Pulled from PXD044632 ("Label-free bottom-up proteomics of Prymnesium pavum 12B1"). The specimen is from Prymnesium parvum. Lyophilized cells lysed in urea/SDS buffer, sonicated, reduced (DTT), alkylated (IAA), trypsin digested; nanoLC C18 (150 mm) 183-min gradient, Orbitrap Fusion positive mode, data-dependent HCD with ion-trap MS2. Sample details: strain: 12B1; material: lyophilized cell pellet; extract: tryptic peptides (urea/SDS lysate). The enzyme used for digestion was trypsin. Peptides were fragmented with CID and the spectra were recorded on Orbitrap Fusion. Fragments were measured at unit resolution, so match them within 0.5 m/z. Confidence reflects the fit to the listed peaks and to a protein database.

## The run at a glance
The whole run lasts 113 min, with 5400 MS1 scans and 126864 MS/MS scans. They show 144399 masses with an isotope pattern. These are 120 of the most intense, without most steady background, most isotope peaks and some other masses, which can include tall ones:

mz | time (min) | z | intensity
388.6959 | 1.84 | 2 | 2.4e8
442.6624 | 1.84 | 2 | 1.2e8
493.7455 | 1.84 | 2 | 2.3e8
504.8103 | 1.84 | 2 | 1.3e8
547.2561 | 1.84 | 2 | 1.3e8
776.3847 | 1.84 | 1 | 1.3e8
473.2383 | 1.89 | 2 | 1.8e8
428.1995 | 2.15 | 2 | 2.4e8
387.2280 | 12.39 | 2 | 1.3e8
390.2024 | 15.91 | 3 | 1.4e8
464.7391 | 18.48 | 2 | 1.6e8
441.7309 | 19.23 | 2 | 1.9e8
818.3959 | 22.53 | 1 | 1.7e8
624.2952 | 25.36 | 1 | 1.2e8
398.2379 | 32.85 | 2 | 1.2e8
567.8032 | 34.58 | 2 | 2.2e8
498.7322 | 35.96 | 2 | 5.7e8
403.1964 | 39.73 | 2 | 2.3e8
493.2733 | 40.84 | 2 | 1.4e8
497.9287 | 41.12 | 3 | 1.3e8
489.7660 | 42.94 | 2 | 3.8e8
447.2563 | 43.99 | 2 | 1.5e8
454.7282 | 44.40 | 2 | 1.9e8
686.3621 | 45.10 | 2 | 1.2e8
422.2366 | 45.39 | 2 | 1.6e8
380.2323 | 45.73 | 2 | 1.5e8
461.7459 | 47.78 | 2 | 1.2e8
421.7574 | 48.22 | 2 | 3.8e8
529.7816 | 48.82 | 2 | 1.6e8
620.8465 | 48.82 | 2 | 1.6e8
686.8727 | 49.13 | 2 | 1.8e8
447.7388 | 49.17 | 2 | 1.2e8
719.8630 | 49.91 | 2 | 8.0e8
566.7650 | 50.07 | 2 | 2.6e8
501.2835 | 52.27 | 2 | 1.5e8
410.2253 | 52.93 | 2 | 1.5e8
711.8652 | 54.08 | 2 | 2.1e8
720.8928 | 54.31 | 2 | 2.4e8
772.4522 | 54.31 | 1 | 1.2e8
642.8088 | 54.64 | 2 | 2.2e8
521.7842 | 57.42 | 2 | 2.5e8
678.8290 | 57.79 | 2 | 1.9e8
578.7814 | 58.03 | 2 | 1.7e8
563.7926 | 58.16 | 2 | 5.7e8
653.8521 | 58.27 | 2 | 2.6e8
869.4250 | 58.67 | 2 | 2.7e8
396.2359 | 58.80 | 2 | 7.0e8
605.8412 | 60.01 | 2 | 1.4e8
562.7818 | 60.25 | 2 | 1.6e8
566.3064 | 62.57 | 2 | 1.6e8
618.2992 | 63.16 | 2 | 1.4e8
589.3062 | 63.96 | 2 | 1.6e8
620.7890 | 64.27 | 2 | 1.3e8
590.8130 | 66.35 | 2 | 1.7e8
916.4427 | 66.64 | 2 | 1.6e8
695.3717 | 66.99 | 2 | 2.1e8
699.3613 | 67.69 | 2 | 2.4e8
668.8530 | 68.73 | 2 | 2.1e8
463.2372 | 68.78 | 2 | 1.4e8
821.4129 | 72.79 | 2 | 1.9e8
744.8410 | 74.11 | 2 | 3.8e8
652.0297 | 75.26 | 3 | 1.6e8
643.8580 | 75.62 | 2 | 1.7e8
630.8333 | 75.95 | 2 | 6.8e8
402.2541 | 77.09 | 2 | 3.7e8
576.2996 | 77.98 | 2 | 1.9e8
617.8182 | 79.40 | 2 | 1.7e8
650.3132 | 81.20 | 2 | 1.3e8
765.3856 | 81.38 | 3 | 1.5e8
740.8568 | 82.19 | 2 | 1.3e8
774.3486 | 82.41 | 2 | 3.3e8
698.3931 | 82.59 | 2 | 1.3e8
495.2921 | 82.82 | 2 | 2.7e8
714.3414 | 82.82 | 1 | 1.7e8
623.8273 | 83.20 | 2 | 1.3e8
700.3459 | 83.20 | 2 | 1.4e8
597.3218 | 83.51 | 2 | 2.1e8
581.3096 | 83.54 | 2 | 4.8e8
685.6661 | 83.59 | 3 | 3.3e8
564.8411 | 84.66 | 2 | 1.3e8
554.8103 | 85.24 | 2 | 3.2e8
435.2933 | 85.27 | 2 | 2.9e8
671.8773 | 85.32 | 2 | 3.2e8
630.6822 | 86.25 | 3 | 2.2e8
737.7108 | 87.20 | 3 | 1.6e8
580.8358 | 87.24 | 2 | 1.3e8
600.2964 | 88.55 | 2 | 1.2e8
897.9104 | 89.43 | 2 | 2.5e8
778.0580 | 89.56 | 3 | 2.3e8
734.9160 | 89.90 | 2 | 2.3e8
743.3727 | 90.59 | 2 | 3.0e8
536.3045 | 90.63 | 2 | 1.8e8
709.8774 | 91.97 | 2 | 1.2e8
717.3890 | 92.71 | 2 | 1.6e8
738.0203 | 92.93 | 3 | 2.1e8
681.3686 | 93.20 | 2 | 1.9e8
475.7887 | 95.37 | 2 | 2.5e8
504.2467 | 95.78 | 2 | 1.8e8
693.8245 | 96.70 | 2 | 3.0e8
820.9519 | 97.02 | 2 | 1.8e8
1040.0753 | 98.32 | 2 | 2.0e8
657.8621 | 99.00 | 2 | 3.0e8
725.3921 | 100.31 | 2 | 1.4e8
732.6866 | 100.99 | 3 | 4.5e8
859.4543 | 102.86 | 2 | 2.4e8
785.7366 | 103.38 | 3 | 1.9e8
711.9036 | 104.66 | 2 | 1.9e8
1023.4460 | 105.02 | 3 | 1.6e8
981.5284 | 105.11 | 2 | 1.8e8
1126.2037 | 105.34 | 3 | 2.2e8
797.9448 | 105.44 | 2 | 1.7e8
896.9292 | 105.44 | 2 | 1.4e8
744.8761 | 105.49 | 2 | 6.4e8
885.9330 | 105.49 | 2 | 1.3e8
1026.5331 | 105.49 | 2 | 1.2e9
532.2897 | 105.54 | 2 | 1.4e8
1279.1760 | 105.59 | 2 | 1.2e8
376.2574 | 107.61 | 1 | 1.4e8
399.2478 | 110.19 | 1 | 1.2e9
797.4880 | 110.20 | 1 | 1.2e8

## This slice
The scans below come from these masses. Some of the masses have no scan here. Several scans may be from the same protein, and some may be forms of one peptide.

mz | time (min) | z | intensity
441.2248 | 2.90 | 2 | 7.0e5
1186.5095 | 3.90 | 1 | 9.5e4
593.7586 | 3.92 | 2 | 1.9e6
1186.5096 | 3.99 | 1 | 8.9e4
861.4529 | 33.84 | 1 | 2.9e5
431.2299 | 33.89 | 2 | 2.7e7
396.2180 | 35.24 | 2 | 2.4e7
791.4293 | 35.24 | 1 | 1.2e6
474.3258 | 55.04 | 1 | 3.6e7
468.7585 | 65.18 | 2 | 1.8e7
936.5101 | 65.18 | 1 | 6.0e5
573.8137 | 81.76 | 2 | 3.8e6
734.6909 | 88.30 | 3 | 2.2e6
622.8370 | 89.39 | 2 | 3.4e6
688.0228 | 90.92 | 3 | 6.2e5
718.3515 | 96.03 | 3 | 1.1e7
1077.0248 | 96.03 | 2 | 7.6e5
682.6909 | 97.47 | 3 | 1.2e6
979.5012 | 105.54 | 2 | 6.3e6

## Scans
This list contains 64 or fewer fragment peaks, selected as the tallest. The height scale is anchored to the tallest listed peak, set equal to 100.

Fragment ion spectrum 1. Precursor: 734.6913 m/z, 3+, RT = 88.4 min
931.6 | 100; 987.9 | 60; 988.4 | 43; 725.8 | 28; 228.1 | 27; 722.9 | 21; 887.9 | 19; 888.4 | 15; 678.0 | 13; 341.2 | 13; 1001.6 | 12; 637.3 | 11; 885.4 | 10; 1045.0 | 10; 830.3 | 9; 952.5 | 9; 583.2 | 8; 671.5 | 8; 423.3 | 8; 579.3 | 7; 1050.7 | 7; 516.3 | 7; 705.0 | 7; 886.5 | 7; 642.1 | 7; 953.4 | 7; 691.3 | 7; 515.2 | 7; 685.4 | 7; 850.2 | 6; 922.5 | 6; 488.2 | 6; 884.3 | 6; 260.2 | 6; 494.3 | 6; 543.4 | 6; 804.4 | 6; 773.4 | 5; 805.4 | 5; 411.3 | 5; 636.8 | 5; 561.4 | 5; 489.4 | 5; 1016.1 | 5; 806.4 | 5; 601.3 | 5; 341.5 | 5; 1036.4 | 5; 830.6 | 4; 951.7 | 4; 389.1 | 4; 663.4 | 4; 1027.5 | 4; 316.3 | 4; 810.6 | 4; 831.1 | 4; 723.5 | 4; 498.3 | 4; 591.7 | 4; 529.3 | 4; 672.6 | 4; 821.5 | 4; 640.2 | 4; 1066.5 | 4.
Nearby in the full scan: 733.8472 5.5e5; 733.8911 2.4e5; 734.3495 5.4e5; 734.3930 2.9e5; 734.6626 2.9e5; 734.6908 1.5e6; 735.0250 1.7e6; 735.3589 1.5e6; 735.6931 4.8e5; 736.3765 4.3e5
Top candidate: LNLSDNC[+57.0215]IDRPSELADELK
Assignment confidence: 0.99
From: Uncharacterized protein (AB1Y20_018161, A0AB34JRH9)
Peak labels:
ion	m/z
y2	260.2
y3	389.1
y9	1001.6
y10 2+	579.3
y11 2+	637.3
y13 2+	773.4
y14 2+	830.3
y15 2+	887.9
y16 2+	931.6
y17 2+	987.9
y18 2+	1045.0
b2	228.1
b3	341.2
b5	543.4
b10 2+	601.3
b6-NH3	640.2

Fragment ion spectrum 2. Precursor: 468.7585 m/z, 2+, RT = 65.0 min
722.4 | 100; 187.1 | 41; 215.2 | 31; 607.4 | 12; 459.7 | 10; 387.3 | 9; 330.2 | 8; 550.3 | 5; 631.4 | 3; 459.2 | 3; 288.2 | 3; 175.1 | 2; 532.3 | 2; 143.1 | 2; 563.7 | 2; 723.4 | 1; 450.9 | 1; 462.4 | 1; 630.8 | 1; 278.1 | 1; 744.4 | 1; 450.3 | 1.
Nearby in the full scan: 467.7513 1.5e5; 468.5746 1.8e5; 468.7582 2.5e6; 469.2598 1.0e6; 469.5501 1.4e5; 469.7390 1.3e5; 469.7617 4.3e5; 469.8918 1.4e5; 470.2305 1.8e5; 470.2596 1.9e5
Top candidate: TLDGYVLR
Assignment confidence: 0.99
From: Small ribosomal subunit protein eS1 (AB1Y20_008454, A0AB34IT31)
Peak labels:
ion	m/z
y1	175.1
y2	288.2
y3	387.3
y5	607.4
y6	722.4
b2	215.2
b3	330.2
b6-H2O	631.4
b7-H2O	744.4
a2	187.1
parent-H2O 2+	459.7
y6 iso1	723.4

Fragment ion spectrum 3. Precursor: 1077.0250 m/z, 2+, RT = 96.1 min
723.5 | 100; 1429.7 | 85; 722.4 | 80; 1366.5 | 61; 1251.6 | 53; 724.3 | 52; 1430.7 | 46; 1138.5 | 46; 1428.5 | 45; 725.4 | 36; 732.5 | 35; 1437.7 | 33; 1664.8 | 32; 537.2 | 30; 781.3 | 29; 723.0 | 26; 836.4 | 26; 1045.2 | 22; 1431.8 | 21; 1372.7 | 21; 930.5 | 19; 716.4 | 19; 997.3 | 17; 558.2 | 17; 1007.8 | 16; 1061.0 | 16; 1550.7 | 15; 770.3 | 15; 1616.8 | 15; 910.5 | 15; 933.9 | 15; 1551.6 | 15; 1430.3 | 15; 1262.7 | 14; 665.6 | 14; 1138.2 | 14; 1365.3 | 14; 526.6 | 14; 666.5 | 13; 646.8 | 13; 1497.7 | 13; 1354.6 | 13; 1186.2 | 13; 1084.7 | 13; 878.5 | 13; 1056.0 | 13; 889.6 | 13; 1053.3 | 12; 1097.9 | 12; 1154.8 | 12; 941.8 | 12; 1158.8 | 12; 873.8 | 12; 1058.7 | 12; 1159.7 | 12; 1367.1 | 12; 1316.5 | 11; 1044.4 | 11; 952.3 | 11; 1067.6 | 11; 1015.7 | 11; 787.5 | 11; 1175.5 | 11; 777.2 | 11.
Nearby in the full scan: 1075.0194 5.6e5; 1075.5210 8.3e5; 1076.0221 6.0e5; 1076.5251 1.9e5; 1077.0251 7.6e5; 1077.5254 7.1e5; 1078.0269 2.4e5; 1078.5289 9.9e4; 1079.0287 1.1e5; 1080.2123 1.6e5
Top candidate: VFEINLADLNKDEDQAYR
Assignment confidence: 0.99
From: Small ribosomal subunit protein eS1 (AB1Y20_008454, A0AB34IT31)
Peak labels:
ion	m/z
y4	537.2
y6	781.3
y9	1138.5
y10	1251.6
y11	1366.5
y12	1437.7
y13	1550.7
y14	1664.8
y15 2+	889.6
b6	716.4
b7	787.5
b12	1372.7
b14	1616.8
b7-NH3	770.3
y13 iso1	1551.6

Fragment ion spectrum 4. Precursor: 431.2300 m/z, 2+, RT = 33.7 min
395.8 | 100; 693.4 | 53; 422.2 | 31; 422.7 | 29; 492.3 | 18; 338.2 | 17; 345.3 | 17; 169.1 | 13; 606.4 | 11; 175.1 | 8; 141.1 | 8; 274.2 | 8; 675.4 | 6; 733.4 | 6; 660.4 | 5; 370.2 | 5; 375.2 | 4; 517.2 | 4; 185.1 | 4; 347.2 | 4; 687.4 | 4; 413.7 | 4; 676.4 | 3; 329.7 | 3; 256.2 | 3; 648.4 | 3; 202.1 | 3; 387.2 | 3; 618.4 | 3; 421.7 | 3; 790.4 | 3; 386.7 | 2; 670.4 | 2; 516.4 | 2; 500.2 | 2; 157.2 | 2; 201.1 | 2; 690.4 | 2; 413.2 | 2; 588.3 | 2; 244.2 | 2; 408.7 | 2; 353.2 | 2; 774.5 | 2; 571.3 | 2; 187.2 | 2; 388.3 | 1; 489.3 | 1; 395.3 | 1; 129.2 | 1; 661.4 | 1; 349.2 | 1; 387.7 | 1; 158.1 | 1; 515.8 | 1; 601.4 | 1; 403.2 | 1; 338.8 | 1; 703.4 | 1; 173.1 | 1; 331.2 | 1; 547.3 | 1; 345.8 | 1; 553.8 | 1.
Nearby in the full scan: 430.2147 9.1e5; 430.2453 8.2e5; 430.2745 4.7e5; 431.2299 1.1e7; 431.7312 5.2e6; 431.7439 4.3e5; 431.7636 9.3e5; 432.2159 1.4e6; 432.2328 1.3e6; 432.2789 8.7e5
Top candidate: APSNFAVR
Assignment confidence: 0.99
From: Small ribosomal subunit protein eS1 (AB1Y20_008454, A0AB34IT31)
Peak labels:
ion	m/z
y1	175.1
y2	274.2
y3	345.3
y4	492.3
y5	606.4
y6	693.4
y6 2+	347.2
y7	790.4
y7 2+	395.8
b2	169.1
b4	370.2
b5	517.2
b7	687.4
y1-H2O	157.2
y6-H2O	675.4
y6-H2O 2+	338.2
b5-NH3	500.2
b7-NH3	670.4
a2	141.1
parent-H2O 2+	422.2

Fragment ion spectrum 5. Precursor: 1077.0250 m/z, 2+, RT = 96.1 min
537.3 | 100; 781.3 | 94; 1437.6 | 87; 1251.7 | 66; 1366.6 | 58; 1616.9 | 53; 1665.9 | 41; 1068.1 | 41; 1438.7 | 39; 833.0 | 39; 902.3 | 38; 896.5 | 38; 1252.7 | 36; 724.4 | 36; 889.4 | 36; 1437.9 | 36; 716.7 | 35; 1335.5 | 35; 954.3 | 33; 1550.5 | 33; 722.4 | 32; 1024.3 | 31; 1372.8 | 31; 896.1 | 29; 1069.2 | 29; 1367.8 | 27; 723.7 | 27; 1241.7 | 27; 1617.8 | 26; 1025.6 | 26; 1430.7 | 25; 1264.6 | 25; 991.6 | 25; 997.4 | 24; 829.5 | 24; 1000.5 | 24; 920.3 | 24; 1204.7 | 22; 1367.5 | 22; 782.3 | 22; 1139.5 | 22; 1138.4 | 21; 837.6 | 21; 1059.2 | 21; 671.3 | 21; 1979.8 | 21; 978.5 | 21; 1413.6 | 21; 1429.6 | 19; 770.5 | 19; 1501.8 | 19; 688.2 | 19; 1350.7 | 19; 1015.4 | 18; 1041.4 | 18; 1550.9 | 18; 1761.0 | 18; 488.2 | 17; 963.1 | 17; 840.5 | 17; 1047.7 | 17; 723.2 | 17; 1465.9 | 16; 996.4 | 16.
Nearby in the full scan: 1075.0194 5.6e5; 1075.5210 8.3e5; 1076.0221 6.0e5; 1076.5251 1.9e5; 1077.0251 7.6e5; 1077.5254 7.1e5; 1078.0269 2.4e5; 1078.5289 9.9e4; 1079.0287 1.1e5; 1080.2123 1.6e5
Same precursor as scan 3 and at about the same time. The peaks in common include scan 3's y4, y6, y9, y10, y11, y12, y13 and y15 2+.
Top candidate: VFEINLADLNKDEDQAYR
Assignment confidence: 0.99
From: Small ribosomal subunit protein eS1 (AB1Y20_008454, A0AB34IT31)
Peak labels:
ion	m/z
y4	537.3
y6	781.3
y7	896.5
y8	1024.3
y9	1138.4
y10	1251.7
y11	1366.6
y12	1437.6
y13	1550.5
y14 2+	833.0
y15 2+	889.4
y16 2+	954.3
b6	716.7
b8	902.3
b9	1015.4
b12	1372.8
b13	1501.8
b14	1616.9
b7-NH3	770.5
parent-H2O 2+	1068.1
y6 iso1	782.3
y10 iso1	1252.7
y11 iso1	1367.5
b14 iso1	1617.8

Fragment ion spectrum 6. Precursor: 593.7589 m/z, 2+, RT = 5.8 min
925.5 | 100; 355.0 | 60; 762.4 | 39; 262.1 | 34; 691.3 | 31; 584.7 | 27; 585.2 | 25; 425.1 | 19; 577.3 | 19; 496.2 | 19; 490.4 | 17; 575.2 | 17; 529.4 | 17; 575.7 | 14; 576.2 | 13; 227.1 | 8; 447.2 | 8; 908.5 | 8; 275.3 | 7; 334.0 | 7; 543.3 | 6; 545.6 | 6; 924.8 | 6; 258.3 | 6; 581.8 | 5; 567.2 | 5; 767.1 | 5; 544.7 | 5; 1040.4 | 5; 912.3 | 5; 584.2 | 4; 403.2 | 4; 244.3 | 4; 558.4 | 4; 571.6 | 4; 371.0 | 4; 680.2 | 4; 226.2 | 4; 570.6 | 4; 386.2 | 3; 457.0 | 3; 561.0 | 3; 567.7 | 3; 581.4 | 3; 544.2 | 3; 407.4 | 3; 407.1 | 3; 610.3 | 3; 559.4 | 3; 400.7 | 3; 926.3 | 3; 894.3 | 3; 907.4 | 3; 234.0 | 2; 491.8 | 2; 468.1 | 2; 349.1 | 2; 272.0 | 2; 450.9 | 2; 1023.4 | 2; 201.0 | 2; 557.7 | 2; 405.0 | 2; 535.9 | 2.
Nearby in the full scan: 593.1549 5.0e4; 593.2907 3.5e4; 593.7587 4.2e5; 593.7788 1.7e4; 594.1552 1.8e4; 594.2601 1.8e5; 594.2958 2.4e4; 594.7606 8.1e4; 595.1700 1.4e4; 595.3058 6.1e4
Top candidate: TC[+57.0215]YANSSQQK
Assignment confidence: 0.99
From: Small ribosomal subunit protein eS1 (AB1Y20_008454, A0AB34IT31)
Peak labels:
ion	m/z
y2	275.3
y3	403.2
y4	490.4
y5	577.3
y6	691.3
y7	762.4
y8	925.5
y9 2+	543.3
b2	262.1
b3	425.1
b4	496.2
b5	610.3
b8	912.3
b9	1040.4
y3-NH3	386.2
y8-H2O	907.4
y8-NH3	908.5
b6-NH3	680.2
b8-H2O	894.3
b9-NH3	1023.4
parent-H2O 2+	584.7
y8 iso1	926.3

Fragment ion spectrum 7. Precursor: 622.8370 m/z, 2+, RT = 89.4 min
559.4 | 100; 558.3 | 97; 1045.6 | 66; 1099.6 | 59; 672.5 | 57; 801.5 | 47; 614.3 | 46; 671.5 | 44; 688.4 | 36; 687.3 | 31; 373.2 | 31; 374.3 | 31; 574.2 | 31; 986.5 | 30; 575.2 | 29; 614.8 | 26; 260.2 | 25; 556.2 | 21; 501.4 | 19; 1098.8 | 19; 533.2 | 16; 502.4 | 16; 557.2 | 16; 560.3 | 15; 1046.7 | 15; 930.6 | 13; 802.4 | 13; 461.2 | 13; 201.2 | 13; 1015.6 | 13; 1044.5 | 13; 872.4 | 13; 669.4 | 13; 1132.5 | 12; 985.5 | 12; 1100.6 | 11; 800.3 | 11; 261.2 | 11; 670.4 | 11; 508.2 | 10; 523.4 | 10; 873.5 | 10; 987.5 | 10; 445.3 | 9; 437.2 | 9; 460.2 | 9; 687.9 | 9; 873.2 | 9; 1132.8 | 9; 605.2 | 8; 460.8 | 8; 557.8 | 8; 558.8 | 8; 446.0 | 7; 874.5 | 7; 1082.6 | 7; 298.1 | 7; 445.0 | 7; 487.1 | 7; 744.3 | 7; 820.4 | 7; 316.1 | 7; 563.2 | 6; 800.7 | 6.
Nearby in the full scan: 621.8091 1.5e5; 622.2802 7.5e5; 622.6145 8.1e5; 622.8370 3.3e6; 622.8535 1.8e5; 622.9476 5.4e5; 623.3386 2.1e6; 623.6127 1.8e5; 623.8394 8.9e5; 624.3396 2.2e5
Top candidate: LSDEEIGQLLK
Assignment confidence: 0.99
From: Uncharacterized protein (AB1Y20_018161, A0AB34JRH9)
Peak labels:
ion	m/z
y2	260.2
y3	373.2
y4	501.4
y5	558.3
y6	671.5
y9	1044.5
b2	201.2
b3	316.1
b4	445.3
b5	574.2
b6	687.3
b7	744.3
b8	872.4
b9	985.5
b3-H2O	298.1
b5-H2O	556.2

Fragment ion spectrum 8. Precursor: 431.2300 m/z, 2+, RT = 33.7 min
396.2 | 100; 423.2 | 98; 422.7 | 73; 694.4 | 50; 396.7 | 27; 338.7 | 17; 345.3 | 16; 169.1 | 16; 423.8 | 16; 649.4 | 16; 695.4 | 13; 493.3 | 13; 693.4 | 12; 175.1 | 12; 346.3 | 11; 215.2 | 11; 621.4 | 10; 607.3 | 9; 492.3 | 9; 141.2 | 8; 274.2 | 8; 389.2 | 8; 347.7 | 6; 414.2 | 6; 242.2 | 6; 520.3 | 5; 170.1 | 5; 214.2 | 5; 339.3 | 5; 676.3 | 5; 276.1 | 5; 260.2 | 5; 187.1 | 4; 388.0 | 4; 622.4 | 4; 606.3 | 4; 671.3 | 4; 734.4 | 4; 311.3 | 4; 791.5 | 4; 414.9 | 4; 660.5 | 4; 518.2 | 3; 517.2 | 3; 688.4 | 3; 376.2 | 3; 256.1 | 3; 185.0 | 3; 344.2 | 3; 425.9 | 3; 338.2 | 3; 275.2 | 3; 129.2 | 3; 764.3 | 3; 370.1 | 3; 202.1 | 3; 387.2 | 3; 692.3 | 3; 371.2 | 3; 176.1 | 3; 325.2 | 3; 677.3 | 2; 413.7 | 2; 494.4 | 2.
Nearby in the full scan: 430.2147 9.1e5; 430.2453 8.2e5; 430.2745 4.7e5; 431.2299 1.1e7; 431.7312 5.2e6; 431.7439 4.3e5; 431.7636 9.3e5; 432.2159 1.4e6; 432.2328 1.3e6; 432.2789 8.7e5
Same precursor as scan 4 and at about the same time. Shared peaks include scan 4's b5, y1, y2, y3, y4, y5, y6 and y7 2+.
Top candidate: APSNFAVR
Assignment confidence: 0.99
From: Small ribosomal subunit protein eS1 (AB1Y20_008454, A0AB34IT31)
Peak labels:
ion	m/z
y1	175.1
y2	274.2
y3	345.3
y4	492.3
y5	606.3
y6	693.4
y7 2+	396.2
b2	169.1
b4	370.1
b5	517.2
a2	141.2
parent-H2O 2+	422.7

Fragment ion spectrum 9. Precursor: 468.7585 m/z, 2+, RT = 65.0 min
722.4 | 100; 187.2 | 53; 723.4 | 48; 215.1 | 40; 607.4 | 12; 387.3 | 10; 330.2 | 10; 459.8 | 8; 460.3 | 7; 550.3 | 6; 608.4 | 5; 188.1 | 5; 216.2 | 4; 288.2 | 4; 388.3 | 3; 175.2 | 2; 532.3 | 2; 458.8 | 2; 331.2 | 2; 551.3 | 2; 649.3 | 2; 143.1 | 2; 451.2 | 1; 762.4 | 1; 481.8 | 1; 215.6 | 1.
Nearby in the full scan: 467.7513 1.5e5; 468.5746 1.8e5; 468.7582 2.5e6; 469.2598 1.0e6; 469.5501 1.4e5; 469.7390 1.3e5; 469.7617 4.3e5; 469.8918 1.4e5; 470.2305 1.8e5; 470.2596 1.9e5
The same precursor as scan 2 and at about the same time. The peaks in common include that scan's b2, b3, y1, y2, y3, y5 and y6.
Top candidate: TLDGYVLR
Assignment confidence: 0.99
From: Small ribosomal subunit protein eS1 (AB1Y20_008454, A0AB34IT31)
Peak labels:
ion	m/z
y1	175.2
y2	288.2
y3	387.3
y5	607.4
y6	722.4
b2	215.1
b3	330.2
b6	649.3
b7	762.4
a2	187.2
parent-H2O 2+	459.8
y3 iso1	388.3
y5 iso1	608.4
y6 iso1	723.4

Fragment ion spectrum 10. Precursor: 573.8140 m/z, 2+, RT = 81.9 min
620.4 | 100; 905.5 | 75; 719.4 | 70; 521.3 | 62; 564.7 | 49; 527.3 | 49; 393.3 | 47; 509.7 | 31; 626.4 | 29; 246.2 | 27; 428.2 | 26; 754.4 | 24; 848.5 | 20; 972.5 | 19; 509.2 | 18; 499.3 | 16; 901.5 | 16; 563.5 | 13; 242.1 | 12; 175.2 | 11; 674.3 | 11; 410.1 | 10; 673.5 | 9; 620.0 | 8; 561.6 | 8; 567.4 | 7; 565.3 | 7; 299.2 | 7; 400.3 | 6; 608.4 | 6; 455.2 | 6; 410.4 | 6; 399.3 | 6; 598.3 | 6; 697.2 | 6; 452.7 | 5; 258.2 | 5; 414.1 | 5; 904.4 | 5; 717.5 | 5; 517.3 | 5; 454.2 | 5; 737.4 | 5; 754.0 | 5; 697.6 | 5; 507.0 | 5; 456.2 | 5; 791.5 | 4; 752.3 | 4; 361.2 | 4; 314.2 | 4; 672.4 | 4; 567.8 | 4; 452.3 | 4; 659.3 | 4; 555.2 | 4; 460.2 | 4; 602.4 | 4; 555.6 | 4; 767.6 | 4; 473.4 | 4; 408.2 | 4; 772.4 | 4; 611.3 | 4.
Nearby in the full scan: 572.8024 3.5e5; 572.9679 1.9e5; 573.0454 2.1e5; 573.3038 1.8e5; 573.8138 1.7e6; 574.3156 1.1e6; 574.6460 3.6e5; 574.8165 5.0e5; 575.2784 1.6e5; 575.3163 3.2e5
Top candidate: AGIGEVVQFAR
Assignment confidence: 0.99
From: Uncharacterized protein (AB1Y20_018161, A0AB34JRH9)
Peak labels:
ion	m/z
y1	175.2
y2	246.2
y3	393.3
y4	521.3
y5	620.4
y6	719.4
y7	848.5
y8	905.5
y9 2+	509.7
b3	242.1
b4	299.2
b5	428.2
b6	527.3
b7	626.4
b8	754.4
b9	901.5
b10	972.5
y5-H2O	602.4
b6-H2O	509.2
b7-H2O	608.4
b8-NH3	737.4
a5	400.3
a6	499.3
a7	598.3
parent-H2O 2+	564.7

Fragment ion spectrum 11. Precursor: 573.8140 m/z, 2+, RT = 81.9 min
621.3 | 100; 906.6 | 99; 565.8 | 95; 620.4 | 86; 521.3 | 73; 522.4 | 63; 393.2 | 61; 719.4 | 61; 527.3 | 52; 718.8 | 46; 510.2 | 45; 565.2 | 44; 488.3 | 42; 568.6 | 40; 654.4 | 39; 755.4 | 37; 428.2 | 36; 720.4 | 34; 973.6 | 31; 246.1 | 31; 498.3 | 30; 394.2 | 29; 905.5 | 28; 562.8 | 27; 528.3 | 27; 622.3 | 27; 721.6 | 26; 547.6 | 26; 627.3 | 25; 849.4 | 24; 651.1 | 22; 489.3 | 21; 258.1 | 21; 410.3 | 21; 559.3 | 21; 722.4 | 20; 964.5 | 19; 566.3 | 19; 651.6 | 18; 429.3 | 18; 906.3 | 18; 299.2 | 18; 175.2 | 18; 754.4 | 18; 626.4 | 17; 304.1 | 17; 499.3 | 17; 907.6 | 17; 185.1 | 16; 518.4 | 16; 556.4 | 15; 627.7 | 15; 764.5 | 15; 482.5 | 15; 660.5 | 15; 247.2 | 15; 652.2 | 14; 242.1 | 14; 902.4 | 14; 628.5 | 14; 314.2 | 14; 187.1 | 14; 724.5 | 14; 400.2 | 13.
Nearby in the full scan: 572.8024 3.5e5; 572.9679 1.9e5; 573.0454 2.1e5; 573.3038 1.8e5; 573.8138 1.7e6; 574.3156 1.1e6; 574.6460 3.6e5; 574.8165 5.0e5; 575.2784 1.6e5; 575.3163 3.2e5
Same precursor as scan 10 and at about the same time. The peaks in common include scan 10's b8, y1, y2, y3, y4, y5, y6 and y8.
Top candidate: AGIGEVVQFAR
Assignment confidence: 0.99
From: Uncharacterized protein (AB1Y20_018161, A0AB34JRH9)
Peak labels:
ion	m/z
y1	175.2
y2	246.1
y3	393.2
y4	521.3
y5	620.4
y6	719.4
y8	905.5
b3	242.1
b4	299.2
b5	428.2
b6	527.3
b7	626.4
b8	754.4
b5-H2O	410.3
a5	400.2
parent-NH3 2+	565.8
y6 iso1	720.4

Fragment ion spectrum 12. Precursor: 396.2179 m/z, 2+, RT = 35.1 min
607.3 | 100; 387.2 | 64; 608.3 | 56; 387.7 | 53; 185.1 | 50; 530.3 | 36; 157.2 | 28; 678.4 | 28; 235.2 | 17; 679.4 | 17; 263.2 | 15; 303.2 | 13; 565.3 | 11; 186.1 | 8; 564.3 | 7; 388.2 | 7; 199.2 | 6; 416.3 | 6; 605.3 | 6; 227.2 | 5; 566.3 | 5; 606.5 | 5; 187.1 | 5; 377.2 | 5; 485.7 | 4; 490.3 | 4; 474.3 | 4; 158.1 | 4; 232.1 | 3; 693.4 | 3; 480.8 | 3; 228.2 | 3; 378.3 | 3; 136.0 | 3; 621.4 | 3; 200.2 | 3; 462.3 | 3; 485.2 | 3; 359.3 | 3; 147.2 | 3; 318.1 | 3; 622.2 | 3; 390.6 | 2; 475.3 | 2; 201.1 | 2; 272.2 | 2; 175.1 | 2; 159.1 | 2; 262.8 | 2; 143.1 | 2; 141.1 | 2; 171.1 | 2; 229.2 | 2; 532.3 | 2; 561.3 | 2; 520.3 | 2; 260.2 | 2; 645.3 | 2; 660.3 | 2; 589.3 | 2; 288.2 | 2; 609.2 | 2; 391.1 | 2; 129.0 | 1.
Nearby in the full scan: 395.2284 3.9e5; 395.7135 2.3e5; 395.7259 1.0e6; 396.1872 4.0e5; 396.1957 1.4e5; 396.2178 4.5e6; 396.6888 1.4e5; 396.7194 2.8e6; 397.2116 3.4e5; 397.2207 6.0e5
Top candidate: IASEMLK
Assignment confidence: 0.99
From: Small ribosomal subunit protein eS1 (AB1Y20_008454, A0AB34IT31)
Peak labels:
ion	m/z
y1	147.2
y5	607.3
y6	678.4
b2	185.1
b3	272.2
b5	532.3
a2	157.2
parent-H2O 2+	387.2

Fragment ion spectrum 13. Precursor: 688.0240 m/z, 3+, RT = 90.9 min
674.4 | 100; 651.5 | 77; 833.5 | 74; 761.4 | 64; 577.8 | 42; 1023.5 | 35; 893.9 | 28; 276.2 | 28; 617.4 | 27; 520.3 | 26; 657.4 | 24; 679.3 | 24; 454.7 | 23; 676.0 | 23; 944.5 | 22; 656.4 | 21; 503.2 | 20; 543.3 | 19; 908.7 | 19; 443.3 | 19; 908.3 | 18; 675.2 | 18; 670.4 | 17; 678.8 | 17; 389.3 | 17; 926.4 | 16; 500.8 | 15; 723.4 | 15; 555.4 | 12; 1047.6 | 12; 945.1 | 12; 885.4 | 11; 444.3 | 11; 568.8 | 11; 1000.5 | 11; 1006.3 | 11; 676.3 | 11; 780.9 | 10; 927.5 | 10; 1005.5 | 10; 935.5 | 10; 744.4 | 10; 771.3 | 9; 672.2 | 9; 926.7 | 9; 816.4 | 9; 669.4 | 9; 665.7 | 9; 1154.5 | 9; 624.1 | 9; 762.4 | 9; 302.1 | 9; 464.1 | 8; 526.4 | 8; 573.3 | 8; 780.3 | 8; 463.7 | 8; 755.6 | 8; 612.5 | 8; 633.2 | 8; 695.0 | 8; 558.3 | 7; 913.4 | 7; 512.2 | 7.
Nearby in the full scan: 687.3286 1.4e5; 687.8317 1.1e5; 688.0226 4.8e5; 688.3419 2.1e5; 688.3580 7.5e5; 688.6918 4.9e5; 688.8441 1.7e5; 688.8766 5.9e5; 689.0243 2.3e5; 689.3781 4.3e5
Top candidate: M[+15.9949]KPLPLTELDFSGNNLTR
Assignment confidence: 0.99
From: Uncharacterized protein (AB1Y20_018161, A0AB34JRH9)
Peak labels:
ion	m/z
y3	389.3
y4	503.2
y5	617.4
y6	674.4
y7	761.4
y9	1023.5
y9 2+	512.2
b8 2+	463.7
b9 2+	520.3
b10 2+	577.8
b11 2+	651.5
b12 2+	695.0
b13 2+	723.4
b17 2+	944.5
y6-H2O	656.4
y6-NH3	657.4
y9-H2O	1005.5
b17-H2O 2+	935.5
a5	555.4
y2 or b2	276.2
y8 2+ or b8-H2O 2+	454.7
y16 2+ or b16 2+	893.9
y6 iso1	675.2
y7 iso1	762.4

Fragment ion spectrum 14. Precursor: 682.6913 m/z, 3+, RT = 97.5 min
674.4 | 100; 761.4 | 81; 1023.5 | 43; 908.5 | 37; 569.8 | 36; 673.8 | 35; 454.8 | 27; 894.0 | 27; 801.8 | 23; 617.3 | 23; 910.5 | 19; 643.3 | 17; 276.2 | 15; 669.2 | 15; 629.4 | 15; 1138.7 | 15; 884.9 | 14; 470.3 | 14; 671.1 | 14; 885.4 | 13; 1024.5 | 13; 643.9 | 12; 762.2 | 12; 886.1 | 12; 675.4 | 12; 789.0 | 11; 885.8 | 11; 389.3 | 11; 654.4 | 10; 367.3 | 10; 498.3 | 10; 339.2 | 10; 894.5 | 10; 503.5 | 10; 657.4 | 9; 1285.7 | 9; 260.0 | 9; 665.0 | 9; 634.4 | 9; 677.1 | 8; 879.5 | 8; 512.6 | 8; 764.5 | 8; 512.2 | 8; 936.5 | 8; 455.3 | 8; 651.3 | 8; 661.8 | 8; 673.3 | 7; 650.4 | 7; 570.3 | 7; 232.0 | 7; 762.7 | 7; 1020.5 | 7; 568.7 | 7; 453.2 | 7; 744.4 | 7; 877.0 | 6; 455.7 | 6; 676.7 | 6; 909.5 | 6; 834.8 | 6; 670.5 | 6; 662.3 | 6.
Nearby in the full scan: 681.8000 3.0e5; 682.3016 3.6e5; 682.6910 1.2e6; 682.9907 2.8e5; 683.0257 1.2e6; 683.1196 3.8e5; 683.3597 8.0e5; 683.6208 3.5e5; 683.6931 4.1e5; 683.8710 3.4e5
Against scan 13, the neutral mass is about 16.00 Da lighter. The peaks in common include that scan's y3, y5, y6, y7 and y9. Shifted by that mass, divided by the ion's charge: that scan's b10 2+ to 569.8, b11 2+ to 643.3, b17 2+ to 936.5.
Top candidate: MKPLPLTELDFSGNNLTR
Assignment confidence: 0.99
From: Uncharacterized protein (AB1Y20_018161, A0AB34JRH9)
Peak labels:
ion	m/z
y2	276.2
y3	389.3
y5	617.3
y6	674.4
y7	761.4
y8	908.5
y8 2+	454.8
y9	1023.5
y10 2+	568.7
y14 2+	789.0
y16 2+	894.0
b2	260.0
b4	470.3
b8	910.5
b10	1138.7
b10 2+	569.8
b11	1285.7
b11 2+	643.3
b17 2+	936.5
y6-NH3	657.4
y7-NH3	744.4
y16-H2O 2+	884.9
b3-H2O	339.2
b4-NH3	453.2
b7-NH3	764.5
b11-H2O 2+	634.4
b16-H2O 2+	877.0
b9 2+ or y9 2+	512.6
parent-H2O 3+	676.7
y6 iso1	675.4
y7 iso1	762.2
y8 iso1	909.5
y9 iso1	1024.5

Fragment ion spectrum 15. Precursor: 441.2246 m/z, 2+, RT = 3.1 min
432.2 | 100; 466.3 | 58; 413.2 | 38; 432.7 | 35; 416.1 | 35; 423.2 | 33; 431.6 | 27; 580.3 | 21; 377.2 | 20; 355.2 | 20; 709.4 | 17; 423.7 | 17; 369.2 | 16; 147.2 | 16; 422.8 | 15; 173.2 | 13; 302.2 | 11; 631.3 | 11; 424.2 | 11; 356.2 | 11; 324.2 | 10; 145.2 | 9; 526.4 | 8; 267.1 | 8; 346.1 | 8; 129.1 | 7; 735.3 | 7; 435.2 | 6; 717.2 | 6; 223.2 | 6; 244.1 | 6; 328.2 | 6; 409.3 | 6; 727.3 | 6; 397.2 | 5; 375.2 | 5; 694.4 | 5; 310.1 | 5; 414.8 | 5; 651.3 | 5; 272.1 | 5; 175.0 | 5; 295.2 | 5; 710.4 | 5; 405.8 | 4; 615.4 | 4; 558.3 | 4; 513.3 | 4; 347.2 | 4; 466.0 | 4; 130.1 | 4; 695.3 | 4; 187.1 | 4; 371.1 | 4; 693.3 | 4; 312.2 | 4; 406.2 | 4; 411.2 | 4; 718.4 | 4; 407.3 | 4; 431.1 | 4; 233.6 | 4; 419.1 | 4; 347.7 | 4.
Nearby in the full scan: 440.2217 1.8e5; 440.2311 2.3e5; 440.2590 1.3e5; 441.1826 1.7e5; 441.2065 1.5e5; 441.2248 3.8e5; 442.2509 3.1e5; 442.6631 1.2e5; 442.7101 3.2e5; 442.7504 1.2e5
Top candidate: TAENPPPR
Assignment confidence: 0.90
From: Uncharacterized protein (AB1Y20_018161, A0AB34JRH9)
Peak labels:
ion	m/z
y3	369.2
y4	466.3
y5	580.3
y6	709.4
y6 2+	355.2
b2	173.2
b3	302.2
b4	416.1
b5	513.3
a2	145.2
parent-H2O 2+	432.2
y6 iso1	710.4

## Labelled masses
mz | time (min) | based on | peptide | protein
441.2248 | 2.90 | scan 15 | TAENPPPR | Uncharacterized protein (A0AB34JRH9)
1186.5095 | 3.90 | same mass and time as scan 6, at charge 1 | TC[+57.0215]YANSSQQK | Small ribosomal subunit protein eS1 (A0AB34IT31)
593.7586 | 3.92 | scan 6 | TC[+57.0215]YANSSQQK | Small ribosomal subunit protein eS1 (A0AB34IT31)
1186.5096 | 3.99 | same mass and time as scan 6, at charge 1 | TC[+57.0215]YANSSQQK | Small ribosomal subunit protein eS1 (A0AB34IT31)
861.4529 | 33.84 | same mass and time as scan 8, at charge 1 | APSNFAVR | Small ribosomal subunit protein eS1 (A0AB34IT31)
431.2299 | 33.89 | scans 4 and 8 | APSNFAVR | Small ribosomal subunit protein eS1 (A0AB34IT31)
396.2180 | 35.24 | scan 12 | IASEMLK | Small ribosomal subunit protein eS1 (A0AB34IT31)
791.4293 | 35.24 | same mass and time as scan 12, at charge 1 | IASEMLK | Small ribosomal subunit protein eS1 (A0AB34IT31)
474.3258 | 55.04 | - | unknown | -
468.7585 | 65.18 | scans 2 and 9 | TLDGYVLR | Small ribosomal subunit protein eS1 (A0AB34IT31)
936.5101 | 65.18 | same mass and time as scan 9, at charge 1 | TLDGYVLR | Small ribosomal subunit protein eS1 (A0AB34IT31)
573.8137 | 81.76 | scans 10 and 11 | AGIGEVVQFAR | Uncharacterized protein (A0AB34JRH9)
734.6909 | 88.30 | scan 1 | LNLSDNC[+57.0215]IDRPSELADELK | Uncharacterized protein (A0AB34JRH9)
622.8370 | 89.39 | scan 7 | LSDEEIGQLLK | Uncharacterized protein (A0AB34JRH9)
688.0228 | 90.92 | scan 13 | M[+15.9949]KPLPLTELDFSGNNLTR | Uncharacterized protein (A0AB34JRH9)
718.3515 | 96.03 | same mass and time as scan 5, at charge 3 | VFEINLADLNKDEDQAYR | Small ribosomal subunit protein eS1 (A0AB34IT31)
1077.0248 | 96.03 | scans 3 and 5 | VFEINLADLNKDEDQAYR | Small ribosomal subunit protein eS1 (A0AB34IT31)
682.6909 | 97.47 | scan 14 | MKPLPLTELDFSGNNLTR | Uncharacterized protein (A0AB34JRH9)
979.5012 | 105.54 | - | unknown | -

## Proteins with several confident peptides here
- Scans 1, 7, 10, 11, 13, 14 and 15: 5 peptides of Uncharacterized protein (AB1Y20_018161, A0AB34JRH9). These scans cover residues 25-35, 51-79, 151-158 and 161-179 of its 342 residues.
- Scans 2, 3, 4, 5, 6, 8, 9 and 12: 5 peptides of Small ribosomal subunit protein eS1 (AB1Y20_008454, A0AB34IT31). These scans cover residues 34-41, 56-62, 65-82, 129-136 and 153-162 of its 270 residues.